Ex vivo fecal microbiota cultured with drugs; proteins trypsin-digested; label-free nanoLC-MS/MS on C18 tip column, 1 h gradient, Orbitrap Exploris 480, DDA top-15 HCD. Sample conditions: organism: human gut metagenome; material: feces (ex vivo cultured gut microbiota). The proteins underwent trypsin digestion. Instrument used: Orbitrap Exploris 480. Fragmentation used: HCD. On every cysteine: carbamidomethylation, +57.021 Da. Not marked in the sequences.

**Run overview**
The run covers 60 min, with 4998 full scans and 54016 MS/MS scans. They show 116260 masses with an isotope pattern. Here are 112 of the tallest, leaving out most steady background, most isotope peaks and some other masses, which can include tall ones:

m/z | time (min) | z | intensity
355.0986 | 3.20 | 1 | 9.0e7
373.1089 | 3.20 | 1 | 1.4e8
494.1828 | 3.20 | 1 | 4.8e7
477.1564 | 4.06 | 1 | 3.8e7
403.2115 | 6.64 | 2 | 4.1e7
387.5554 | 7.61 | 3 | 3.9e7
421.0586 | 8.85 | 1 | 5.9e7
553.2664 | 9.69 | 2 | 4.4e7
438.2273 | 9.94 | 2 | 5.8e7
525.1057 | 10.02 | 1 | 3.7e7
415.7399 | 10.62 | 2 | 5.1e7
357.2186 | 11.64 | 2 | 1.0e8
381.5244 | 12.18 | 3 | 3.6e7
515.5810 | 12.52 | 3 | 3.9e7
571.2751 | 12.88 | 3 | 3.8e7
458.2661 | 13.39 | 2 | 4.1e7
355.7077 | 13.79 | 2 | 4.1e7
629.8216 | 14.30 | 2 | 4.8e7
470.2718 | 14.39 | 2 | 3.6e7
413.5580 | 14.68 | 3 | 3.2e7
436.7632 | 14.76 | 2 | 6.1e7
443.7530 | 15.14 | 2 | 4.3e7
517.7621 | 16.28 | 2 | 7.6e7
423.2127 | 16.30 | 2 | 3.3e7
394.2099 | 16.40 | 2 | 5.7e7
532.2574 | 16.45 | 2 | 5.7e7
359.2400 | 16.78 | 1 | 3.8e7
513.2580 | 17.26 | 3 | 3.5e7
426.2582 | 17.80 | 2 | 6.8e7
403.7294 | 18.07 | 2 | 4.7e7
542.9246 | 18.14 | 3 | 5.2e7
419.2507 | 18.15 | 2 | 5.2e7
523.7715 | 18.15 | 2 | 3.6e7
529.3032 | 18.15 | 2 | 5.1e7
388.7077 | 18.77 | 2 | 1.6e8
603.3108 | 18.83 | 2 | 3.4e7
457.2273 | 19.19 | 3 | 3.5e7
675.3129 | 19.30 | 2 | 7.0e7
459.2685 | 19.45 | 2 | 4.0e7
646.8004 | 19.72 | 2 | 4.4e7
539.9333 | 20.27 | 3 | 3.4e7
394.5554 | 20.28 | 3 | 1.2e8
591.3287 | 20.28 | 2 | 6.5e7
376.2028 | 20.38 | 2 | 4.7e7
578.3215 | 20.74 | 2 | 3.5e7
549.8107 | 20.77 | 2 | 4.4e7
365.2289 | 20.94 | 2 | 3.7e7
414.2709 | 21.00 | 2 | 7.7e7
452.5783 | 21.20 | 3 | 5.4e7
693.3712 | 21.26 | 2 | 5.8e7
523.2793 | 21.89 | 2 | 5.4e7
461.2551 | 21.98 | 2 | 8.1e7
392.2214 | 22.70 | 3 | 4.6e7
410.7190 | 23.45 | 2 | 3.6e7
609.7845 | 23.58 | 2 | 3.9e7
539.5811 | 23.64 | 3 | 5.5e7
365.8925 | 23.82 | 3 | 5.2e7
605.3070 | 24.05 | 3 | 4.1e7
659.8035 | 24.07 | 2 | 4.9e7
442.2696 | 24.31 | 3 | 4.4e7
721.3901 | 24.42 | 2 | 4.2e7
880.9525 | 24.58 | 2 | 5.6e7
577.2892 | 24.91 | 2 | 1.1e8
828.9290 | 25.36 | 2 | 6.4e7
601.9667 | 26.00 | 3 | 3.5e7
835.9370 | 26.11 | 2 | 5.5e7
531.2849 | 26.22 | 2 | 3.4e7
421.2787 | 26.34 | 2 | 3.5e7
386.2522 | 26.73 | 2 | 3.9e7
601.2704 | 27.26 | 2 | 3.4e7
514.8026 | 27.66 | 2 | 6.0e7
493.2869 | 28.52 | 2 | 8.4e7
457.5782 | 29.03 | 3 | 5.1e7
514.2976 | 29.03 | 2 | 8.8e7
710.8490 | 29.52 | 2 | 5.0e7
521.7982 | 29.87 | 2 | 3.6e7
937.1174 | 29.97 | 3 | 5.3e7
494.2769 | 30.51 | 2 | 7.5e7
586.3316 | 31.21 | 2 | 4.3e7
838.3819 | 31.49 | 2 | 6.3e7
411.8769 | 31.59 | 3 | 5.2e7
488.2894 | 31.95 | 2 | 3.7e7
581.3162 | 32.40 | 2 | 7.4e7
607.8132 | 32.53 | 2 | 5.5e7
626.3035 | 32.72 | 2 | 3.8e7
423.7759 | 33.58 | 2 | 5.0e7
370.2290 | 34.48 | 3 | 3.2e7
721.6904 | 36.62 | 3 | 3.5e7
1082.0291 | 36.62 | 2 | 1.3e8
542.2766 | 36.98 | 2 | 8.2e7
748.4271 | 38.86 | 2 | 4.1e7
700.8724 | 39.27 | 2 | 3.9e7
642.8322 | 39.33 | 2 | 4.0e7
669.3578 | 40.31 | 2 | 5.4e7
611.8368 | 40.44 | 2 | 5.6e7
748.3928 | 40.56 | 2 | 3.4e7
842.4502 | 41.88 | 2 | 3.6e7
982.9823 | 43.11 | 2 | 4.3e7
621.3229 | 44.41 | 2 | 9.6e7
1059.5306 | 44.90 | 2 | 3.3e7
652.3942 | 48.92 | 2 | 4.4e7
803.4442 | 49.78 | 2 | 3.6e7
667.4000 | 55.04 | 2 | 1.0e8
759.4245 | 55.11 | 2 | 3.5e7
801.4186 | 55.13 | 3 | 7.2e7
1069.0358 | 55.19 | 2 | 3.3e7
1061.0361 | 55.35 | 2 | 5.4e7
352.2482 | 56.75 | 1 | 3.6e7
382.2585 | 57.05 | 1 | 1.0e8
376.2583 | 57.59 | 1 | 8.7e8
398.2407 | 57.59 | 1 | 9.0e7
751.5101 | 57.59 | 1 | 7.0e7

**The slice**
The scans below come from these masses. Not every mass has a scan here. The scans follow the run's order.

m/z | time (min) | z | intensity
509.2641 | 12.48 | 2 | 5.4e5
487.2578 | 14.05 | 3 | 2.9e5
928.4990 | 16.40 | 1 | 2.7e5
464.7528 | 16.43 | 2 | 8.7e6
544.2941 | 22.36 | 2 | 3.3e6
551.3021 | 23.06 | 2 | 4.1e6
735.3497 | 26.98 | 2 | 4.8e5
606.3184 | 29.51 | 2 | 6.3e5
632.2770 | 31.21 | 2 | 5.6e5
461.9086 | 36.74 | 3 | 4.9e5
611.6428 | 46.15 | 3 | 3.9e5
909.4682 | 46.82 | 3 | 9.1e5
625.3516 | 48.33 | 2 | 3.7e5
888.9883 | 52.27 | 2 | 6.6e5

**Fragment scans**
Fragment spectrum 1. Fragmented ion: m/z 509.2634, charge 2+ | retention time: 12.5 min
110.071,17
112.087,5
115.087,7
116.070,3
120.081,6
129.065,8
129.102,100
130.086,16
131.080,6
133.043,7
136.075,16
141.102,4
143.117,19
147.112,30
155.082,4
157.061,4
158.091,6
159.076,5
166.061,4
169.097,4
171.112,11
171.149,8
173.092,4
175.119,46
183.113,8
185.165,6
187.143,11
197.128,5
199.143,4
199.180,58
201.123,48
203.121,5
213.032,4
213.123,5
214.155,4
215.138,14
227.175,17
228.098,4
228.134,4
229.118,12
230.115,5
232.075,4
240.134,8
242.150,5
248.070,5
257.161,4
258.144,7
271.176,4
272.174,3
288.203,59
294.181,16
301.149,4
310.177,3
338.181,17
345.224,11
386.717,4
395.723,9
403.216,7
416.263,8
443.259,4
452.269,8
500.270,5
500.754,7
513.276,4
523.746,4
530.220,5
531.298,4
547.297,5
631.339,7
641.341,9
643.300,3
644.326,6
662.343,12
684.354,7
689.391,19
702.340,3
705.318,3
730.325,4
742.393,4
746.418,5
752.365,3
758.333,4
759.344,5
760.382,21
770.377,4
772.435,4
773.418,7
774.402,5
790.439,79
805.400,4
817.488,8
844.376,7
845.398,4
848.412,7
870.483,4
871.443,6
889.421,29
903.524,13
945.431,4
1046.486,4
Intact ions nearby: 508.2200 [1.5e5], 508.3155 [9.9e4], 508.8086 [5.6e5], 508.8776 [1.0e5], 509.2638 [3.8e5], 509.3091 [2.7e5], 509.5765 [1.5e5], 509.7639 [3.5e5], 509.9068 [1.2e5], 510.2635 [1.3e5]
Matched peaks:
y2	288.20
y1	175.12
y7	889.42
y6	760.38
b2-H2O	240.13
precursor-NH3(2+)	500.75
b2	258.14
y5	631.34
y1-NH3	158.09
imm(R-NH3)	112.09
b6	730.33
y2-NH3	271.18
Rank 1: KEEEVDLR [firm, 98%]

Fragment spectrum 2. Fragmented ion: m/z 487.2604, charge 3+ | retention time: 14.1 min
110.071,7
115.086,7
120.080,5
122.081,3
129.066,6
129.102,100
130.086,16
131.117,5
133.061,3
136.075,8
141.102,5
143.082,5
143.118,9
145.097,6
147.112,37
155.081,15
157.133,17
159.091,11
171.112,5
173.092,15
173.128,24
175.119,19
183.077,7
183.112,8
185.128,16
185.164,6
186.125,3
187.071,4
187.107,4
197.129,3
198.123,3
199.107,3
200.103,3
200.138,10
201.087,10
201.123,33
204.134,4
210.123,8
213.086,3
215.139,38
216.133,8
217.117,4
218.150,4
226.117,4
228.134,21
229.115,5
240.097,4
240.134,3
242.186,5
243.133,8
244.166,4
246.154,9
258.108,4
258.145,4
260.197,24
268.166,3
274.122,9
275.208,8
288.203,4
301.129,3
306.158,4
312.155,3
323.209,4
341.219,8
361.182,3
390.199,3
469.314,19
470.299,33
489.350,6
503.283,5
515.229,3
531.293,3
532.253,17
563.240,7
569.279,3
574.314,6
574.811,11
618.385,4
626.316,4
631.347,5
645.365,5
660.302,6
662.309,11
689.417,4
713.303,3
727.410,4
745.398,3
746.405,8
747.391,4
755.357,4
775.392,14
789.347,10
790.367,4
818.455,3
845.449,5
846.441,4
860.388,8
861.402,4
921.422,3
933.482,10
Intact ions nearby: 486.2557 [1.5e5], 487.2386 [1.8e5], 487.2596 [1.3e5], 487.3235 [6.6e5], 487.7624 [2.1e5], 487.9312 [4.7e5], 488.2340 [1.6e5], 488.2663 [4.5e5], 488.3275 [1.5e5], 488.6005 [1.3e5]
Matched peaks: no ion series assigned
Rank 1: not identified

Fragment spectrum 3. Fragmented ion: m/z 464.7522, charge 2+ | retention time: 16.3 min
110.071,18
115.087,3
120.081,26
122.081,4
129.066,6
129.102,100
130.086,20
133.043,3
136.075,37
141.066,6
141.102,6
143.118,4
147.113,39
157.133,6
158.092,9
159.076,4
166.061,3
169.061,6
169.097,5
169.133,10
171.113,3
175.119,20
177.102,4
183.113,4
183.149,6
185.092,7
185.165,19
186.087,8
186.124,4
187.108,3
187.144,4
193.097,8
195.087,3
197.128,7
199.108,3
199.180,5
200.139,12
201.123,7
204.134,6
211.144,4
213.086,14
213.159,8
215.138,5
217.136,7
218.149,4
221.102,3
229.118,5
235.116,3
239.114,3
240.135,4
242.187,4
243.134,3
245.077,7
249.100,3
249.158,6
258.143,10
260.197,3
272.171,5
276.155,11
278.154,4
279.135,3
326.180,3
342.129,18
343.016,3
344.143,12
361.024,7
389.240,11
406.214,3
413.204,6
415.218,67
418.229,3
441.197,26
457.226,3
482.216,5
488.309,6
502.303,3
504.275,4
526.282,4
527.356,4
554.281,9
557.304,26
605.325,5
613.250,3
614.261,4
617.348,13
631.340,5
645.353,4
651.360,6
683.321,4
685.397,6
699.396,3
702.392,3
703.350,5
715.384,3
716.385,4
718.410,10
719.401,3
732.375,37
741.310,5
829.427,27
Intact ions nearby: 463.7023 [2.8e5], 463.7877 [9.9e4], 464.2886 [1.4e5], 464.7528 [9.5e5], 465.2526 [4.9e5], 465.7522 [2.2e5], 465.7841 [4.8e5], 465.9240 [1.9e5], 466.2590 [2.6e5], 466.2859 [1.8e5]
Matched peaks:
y1-H2O	129.10
y7(2+)	415.22
y1	147.11
y6	732.38
y7	829.43
b4	441.20
y1-NH3	130.09
internal PDE	342.13
y5	617.35
internal DEV	344.14
y3	389.24
y2	276.16
a2	169.13
y2-H2O	258.14
internal PDEVI	554.28
b2	197.13
y4	488.31
a4	413.20
internal PDEVIE	683.32
internal DEVI	457.23
y7-H2O(2+)	406.21
Rank 1: VPDEVIEK [firm, 99%]

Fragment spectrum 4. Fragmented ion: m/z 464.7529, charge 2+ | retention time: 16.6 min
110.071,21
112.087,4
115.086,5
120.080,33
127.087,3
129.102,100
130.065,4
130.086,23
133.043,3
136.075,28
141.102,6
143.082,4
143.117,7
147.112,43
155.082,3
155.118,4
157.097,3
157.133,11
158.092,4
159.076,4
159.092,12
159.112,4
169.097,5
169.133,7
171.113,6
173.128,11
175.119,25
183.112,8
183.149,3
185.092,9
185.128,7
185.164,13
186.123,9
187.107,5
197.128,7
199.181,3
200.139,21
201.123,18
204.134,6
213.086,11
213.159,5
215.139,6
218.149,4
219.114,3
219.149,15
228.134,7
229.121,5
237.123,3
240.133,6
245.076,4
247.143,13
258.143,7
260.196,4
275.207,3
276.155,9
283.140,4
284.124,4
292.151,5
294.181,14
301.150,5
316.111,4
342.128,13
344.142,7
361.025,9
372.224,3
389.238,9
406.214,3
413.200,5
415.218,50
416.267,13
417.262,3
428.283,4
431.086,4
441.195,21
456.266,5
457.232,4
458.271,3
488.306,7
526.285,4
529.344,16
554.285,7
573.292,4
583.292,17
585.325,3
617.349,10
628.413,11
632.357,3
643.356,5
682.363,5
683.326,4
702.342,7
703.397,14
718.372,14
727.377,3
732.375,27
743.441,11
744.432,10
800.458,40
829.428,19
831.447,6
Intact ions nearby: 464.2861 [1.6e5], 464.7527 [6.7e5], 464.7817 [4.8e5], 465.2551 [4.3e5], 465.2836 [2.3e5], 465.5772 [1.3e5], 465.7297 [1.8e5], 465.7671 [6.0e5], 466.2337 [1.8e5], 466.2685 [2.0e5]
The same precursor as scan 3 and at about the same time. Shared peaks include scan 3's y1, y2, y3, y4, y5, y6, y7 and y7(2+).
Matched peaks:
y1-H2O	129.10
y7(2+)	415.22
y1	147.11
y6	732.38
y1-NH3	130.09
b4	441.20
y7	829.43
internal PDE	342.13
y5	617.35
y3	389.24
y2	276.16
a2	169.13
internal DEV	344.14
y2-H2O	258.14
y4	488.31
b2	197.13
a4	413.20
internal PDEVIE	683.33
y7-H2O(2+)	406.21
Rank 1: VPDEVIEK [firm, 99%]

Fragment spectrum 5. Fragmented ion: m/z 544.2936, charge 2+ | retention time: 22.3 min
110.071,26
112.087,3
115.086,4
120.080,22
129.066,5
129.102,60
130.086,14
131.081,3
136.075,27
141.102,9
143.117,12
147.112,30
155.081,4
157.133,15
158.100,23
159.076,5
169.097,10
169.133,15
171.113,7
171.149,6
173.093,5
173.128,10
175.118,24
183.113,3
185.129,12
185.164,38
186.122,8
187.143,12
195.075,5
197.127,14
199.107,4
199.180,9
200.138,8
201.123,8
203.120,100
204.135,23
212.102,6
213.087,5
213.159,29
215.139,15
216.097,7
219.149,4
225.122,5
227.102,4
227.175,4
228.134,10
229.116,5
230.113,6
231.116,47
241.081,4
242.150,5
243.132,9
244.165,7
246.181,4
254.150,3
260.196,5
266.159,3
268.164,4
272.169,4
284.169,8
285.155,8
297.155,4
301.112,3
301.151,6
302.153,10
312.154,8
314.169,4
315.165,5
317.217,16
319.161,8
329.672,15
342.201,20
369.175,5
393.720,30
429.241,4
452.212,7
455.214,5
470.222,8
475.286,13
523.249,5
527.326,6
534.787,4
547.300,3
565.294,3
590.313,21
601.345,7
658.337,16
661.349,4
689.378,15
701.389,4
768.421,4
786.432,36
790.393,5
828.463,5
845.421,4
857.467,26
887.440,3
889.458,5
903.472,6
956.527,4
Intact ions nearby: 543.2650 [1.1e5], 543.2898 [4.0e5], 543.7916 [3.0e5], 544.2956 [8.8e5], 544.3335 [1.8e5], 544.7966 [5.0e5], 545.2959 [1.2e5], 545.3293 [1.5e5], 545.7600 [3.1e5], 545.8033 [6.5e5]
Matched peaks:
a2	203.12
y1-H2O	129.10
b2	231.12
y8	786.43
y8(2+)	393.72
y1	147.11
y9	857.47
y2	204.14
y6	590.31
y3	317.22
y7	689.38
y1-NH3	130.09
y5	475.29
b3	302.15
y2-H2O	186.12
internal PVDGT	470.22
internal PVD	312.15
internal PVDG	369.18
y8-H2O	768.42
y9(2+)	429.24
internal VAP	268.16
Rank 1: MVAPVDGTIGK [firm, 99%]

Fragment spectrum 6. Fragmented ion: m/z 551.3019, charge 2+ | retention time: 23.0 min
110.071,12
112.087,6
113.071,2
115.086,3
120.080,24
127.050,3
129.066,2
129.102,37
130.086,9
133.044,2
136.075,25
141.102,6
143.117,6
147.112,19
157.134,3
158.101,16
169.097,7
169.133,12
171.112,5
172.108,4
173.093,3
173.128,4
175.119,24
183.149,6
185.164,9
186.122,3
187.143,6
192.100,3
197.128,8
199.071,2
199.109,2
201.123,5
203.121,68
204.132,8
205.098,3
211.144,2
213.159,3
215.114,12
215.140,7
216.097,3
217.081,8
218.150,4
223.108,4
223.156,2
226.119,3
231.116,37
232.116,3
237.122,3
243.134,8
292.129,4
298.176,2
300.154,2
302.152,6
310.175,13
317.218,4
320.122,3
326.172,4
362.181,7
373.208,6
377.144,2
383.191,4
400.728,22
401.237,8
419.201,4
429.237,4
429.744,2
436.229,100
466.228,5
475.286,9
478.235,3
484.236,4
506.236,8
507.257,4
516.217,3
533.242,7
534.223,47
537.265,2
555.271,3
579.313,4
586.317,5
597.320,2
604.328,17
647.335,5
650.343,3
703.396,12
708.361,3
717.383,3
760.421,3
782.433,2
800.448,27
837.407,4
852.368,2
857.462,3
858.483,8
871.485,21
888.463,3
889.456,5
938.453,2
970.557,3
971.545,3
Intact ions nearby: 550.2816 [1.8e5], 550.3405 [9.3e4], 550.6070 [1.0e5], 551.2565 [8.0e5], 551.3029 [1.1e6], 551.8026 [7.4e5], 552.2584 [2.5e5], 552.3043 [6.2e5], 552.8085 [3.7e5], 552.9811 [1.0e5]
Matched peaks: no ion series assigned
Rank 1: no confident match

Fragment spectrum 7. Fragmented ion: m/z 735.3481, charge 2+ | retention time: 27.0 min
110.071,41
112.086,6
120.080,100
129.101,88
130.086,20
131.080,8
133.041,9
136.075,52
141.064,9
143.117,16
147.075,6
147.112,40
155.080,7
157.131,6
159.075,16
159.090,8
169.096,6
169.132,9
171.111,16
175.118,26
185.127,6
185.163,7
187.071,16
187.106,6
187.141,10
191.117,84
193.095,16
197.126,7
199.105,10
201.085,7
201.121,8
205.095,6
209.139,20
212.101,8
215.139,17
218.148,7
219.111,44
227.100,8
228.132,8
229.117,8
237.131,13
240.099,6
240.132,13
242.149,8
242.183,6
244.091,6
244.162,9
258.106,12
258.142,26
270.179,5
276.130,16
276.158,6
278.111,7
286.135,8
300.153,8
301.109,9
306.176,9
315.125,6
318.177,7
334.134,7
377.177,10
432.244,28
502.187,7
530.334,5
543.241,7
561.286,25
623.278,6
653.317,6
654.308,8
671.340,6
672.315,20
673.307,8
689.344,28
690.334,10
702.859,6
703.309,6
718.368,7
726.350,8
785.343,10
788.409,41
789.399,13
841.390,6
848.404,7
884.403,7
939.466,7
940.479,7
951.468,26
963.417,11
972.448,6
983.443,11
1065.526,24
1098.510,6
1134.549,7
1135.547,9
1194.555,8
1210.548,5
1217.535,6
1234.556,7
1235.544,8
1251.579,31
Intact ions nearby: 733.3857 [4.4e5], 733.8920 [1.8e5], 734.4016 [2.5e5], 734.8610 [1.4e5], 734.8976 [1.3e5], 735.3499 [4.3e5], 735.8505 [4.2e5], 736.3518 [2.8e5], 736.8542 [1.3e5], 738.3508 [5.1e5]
Matched peaks:
imm(F)	120.08
y1-H2O	129.10
a2	191.12
imm(Y)	136.08
b2	219.11
y7	788.41
y1	147.11
y11	1251.58
y4	432.24
y6	689.34
y8	951.47
y2-H2O	258.14
y5	561.29
y9	1065.53
y6-NH3	672.32
y1-NH3	130.09
internal GE	187.07
b3	276.13
internal GE-CO	159.08
internal QE	258.11
internal VQ	228.13
internal VE-CO	201.12
internal VE	229.12
b11	1194.56
precursor-H2O(2+)	726.35
y11-NH3	1234.56
b5-NH3	502.19
internal NY	278.11
internal QE-H2O	240.10
y2	276.16
internal EN	244.09
internal FG	205.10
y6-H2O	671.34
Rank 1: AFGENYVQEGVEK [firm, 99%]

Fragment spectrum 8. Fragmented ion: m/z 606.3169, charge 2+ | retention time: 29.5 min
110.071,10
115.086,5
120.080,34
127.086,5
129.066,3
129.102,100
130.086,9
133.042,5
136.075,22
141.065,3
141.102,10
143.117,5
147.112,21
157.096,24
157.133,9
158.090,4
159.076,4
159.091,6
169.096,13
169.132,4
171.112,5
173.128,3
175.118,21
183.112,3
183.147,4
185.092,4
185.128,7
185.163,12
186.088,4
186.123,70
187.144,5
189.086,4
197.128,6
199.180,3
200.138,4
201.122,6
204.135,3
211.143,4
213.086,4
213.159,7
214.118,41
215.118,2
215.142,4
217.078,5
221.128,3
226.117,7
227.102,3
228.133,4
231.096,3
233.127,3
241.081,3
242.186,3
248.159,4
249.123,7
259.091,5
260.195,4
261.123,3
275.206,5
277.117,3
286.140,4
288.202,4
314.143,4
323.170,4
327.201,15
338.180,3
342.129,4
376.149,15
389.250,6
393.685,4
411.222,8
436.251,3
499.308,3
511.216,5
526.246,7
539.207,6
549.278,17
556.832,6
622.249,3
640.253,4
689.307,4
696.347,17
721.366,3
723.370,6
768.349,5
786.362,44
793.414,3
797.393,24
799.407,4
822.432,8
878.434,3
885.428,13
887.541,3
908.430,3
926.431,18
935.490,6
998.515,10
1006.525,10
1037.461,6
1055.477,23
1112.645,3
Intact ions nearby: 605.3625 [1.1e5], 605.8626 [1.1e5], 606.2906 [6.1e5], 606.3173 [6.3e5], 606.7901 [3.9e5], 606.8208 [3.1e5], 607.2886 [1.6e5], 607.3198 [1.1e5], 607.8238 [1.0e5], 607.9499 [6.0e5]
Matched peaks:
y1-H2O	129.10
a2	186.12
y6	786.36
b2	214.12
imm(Y)	136.08
y1	147.11
internal PYD	376.15
b3	327.20
y7	885.43
y8	998.52
y1-NH3	130.09
y3	411.22
y4	526.25
internal PYDY	539.21
y6-H2O	768.35
y2	248.16
y6(2+)	393.69
y5	689.31
Rank 1: NVIVPYDYTK [firm, 99%]

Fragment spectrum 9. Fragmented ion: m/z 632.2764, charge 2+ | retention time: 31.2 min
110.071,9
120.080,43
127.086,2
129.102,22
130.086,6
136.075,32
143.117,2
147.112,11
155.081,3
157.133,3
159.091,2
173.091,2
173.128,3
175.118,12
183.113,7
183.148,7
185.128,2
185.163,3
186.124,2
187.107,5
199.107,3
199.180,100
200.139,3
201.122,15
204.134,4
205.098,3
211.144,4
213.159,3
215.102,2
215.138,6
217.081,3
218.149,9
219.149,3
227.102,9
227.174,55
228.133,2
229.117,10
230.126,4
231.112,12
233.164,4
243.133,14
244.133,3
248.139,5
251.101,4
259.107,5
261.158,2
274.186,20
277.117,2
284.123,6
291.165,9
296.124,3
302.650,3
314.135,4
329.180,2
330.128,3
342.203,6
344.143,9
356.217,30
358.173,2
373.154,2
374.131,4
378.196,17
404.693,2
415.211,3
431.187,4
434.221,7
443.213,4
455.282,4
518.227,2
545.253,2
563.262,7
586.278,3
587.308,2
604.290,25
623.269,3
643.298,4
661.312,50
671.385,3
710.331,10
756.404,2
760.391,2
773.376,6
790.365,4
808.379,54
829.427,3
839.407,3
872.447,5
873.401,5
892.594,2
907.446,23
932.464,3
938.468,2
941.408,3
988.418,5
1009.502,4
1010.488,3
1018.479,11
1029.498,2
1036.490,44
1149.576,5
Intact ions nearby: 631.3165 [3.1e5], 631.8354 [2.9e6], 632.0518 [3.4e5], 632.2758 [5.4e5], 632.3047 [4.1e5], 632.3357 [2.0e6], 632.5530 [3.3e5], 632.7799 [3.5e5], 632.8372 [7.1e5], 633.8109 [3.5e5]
Matched peaks:
imm(F)	120.08
imm(Y)	136.08
y1-H2O	129.10
y2-NH3	201.12
y1	147.11
y6	710.33
y2	218.15
y5	563.26
y4	434.22
y1-NH3	130.09
b2-NH3	259.11
y7	873.40
a2	248.14
y8	988.42
b3-NH3	374.13
precursor-H2O(2+)	623.27
y2-H2O	200.14
y3-H2O	329.18
y5-H2O	545.25
b3-H2O	373.15
Rank 1: QFDYFESEAK [good, 95%]
Probable second peptide in the scan: IIEVFGPESSGK [z=2] - y2 204.13, b2 227.17, y3 291.17, b3 356.22, y4 378.20, b4 455.28, y6 604.29, y7 661.31, y8 808.38, y9 907.45, y10 1036.49, y11 1149.58

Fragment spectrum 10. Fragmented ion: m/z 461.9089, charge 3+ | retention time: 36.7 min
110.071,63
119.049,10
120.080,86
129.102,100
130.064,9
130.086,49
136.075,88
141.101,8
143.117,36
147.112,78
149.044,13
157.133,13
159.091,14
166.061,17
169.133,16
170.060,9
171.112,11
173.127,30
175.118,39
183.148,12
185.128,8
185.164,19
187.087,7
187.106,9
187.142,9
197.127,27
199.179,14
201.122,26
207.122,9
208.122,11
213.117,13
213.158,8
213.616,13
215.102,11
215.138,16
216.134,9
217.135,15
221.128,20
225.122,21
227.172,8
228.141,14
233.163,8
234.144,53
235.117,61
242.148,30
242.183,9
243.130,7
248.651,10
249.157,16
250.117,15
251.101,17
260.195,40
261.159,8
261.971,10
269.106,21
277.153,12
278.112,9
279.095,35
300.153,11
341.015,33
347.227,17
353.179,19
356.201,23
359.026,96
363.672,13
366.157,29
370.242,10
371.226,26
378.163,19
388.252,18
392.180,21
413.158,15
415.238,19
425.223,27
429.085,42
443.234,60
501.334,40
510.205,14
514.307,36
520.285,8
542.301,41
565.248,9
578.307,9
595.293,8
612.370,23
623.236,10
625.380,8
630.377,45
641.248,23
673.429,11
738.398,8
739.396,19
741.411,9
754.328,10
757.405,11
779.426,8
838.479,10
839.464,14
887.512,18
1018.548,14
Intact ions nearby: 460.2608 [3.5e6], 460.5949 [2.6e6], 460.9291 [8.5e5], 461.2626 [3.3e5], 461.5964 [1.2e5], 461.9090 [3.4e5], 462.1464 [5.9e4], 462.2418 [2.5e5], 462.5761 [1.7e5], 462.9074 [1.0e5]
Matched peaks:
y1-H2O	129.10
y1	147.11
imm(H)	110.07
y1-NH3	130.09
y5	630.38
y4	501.33
y2	260.20
b3	366.16
y3-NH3	371.23
b6	641.25
y5-H2O	612.37
y3	388.25
y8	887.51
internal HMSG	413.16
internal PHMSG	510.21
y9	1018.55
internal GLE	300.15
y3-H2O	370.24
b7	754.33
b6-H2O	623.24
y2-H2O	242.18
y10(2+)	578.31
Rank 1: MPHMSGLELQLK [firm, 99%]

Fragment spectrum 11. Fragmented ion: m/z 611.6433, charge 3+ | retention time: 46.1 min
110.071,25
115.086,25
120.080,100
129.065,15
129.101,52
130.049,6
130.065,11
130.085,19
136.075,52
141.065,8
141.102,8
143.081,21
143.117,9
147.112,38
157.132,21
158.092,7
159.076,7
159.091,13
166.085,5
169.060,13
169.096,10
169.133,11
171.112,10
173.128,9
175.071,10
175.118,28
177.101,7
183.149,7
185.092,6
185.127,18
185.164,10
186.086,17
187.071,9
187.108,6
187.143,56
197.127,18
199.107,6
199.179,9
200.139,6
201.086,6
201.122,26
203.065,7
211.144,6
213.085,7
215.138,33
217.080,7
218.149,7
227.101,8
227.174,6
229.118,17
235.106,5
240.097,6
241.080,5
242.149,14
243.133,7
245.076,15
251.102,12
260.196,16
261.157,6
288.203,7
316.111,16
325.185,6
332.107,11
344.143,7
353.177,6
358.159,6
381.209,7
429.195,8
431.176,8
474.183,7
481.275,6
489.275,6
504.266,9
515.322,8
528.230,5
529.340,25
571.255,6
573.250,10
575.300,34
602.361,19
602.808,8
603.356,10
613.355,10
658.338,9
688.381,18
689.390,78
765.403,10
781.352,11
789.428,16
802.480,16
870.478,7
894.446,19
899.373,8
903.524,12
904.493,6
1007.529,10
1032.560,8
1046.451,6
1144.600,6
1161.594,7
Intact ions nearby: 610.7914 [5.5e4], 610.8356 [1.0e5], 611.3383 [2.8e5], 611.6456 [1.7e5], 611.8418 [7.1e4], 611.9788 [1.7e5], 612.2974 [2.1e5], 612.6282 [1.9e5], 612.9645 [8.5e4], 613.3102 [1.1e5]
Matched peaks:
y6	689.39
y1	175.12
a2	115.09
b2	143.08
y5	602.36
y7	802.48
y8	903.52
b6	573.25
y9	1032.56
y4	515.32
y10	1161.59
y1-NH3	158.09
y2	288.20
b5	474.18
y10-NH3	1144.60
Rank 1: AASDEVVEETLSSNLLR [firm, 99%]

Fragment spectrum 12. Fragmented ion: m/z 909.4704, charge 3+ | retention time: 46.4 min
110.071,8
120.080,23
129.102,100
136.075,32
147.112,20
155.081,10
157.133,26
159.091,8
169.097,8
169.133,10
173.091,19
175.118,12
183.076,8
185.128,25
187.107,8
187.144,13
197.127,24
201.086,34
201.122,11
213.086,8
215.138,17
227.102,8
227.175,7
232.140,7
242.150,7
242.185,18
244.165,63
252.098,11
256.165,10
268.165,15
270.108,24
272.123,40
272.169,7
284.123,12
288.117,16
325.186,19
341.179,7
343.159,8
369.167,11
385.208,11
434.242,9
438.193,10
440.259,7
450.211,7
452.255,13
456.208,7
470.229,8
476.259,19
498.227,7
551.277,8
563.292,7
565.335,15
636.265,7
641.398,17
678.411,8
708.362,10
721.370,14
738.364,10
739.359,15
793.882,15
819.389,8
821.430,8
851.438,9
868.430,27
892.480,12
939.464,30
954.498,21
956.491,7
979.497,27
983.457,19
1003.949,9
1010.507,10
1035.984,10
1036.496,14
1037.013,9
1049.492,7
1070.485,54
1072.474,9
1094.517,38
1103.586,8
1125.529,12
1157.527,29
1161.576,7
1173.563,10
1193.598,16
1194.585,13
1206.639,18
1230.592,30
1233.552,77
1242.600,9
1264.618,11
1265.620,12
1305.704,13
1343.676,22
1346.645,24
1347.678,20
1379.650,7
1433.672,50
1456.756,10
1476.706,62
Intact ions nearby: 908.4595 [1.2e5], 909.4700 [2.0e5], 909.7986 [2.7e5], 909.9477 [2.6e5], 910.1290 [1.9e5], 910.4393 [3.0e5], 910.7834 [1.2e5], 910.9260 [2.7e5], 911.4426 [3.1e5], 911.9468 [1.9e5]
Matched peaks:
y1-H2O	129.10
imm(Y)	136.08
y8	939.46
y11	1230.59
b12	1157.53
a2	157.13
b2	185.13
y12	1343.68
y18(2+)	954.50
y1	147.11
b4	385.21
b3	256.17
y13	1456.76
y10	1173.56
y9	1010.51
imm(H)	110.07
b8	819.39
y4	440.26
Rank 1: AIAEAEAYPGPSLIIGYAPCELHGVK [firm, 99%]

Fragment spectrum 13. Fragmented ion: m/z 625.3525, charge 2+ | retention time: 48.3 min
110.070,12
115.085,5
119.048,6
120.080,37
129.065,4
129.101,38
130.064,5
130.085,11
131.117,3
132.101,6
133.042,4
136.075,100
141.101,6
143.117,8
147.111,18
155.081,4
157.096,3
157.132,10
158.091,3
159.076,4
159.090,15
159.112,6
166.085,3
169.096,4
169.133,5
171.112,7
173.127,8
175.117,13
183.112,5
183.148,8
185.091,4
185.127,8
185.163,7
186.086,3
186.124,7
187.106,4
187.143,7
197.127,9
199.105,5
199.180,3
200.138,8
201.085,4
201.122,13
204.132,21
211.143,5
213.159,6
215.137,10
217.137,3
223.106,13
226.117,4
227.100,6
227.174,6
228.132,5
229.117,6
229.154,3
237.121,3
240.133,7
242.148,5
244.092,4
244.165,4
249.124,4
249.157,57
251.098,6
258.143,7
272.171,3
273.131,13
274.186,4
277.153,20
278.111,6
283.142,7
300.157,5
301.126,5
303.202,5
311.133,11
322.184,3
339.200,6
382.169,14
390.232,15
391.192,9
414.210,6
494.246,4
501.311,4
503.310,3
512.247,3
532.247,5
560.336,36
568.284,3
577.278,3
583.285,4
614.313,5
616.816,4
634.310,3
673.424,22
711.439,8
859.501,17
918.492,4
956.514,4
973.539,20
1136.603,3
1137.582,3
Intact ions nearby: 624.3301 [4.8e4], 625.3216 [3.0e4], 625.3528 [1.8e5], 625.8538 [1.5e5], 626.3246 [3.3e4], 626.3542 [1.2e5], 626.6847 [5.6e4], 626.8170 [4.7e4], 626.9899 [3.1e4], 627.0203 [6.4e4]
Matched peaks:
imm(Y)	136.08
a2	249.16
y1-H2O	129.10
y6	560.34
y7	673.42
y2	204.13
y9	973.54
b2	277.15
y1	147.11
y8	859.50
imm(W)	159.09
y4	390.23
internal LS	201.12
internal NW-CO	273.13
y1-NH3	130.09
b3	391.19
internal LS-CO	173.13
internal LG-CO	143.12
y2-H2O	186.12
internal GLS	258.14
internal GLS-H2O	240.13
internal LG	171.11
internal NWL	414.21
internal YN	278.11
internal LS-H2O	183.11
y3	303.20
internal NW	301.13
y2-NH3	187.11
y9-NH3	956.51
y10	1136.60
b4	577.28
y5	503.31
internal VG	157.10
Rank 1: LYNWLGLSVGK [firm, 99%]

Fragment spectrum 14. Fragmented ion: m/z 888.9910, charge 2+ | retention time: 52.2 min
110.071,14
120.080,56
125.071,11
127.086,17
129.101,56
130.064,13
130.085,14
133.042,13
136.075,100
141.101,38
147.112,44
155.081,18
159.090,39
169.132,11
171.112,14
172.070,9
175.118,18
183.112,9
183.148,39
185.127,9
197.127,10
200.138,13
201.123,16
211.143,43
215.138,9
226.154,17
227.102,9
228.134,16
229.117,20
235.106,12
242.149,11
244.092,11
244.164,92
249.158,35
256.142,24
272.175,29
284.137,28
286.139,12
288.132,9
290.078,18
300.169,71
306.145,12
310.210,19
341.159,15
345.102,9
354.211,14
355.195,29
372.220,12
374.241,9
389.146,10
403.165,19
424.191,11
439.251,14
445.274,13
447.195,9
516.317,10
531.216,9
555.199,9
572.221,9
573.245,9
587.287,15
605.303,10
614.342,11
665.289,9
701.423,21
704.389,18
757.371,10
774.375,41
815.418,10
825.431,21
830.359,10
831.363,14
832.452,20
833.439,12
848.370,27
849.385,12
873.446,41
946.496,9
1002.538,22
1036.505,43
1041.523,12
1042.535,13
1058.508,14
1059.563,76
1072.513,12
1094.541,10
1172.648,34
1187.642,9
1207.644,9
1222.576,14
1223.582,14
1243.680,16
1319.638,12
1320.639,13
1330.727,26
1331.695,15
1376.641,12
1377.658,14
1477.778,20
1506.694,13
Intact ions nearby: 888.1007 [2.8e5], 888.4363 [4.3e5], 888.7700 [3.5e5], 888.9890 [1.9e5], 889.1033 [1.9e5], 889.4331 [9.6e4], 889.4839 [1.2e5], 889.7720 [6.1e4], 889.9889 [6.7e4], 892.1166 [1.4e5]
Matched peaks:
y11	1059.56
b2	300.17
y1-H2O	129.10
imm(F)	120.08
y1	147.11
imm(W)	159.09
y12	1172.65
a2	272.18
y14	1330.73
y10	1002.54
y15	1477.78
y8	832.45
y7	704.39
y13	1243.68
internal LGG	228.13
b5-H2O	587.29
y1-NH3	130.09
y4	445.27
y11-NH3	1042.54
internal FSA	306.15
internal ALG	242.15
b5	605.30
y8-NH3	815.42
y5	516.32
internal FSA-H2O	288.13
y3	374.24
Rank 1: LWFSALGGIQSTAANLK [firm, 99%]
Probable second peptide in the scan: YINNDQVPLVEGPWYVCELQPK [z=3] - y2 244.16, y3 372.22, y6 774.38, y7 873.45, y8 1036.51, y9 1222.58, y10 1319.64

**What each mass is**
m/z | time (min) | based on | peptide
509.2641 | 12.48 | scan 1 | KEEEVDLR
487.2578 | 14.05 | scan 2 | unknown
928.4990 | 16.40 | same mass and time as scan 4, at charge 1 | VPDEVIEK
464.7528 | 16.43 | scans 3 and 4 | VPDEVIEK
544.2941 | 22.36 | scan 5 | MVAPVDGTIGK
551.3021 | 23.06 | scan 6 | unknown
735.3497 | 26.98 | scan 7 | AFGENYVQEGVEK
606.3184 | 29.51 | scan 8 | NVIVPYDYTK
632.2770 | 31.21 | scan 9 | QFDYFESEAK
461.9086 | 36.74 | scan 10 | MPHMSGLELQLK
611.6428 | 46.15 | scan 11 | AASDEVVEETLSSNLLR
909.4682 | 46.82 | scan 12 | AIAEAEAYPGPSLIIGYAPCELHGVK
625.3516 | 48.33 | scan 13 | LYNWLGLSVGK
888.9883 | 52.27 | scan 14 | LWFSALGGIQSTAANLK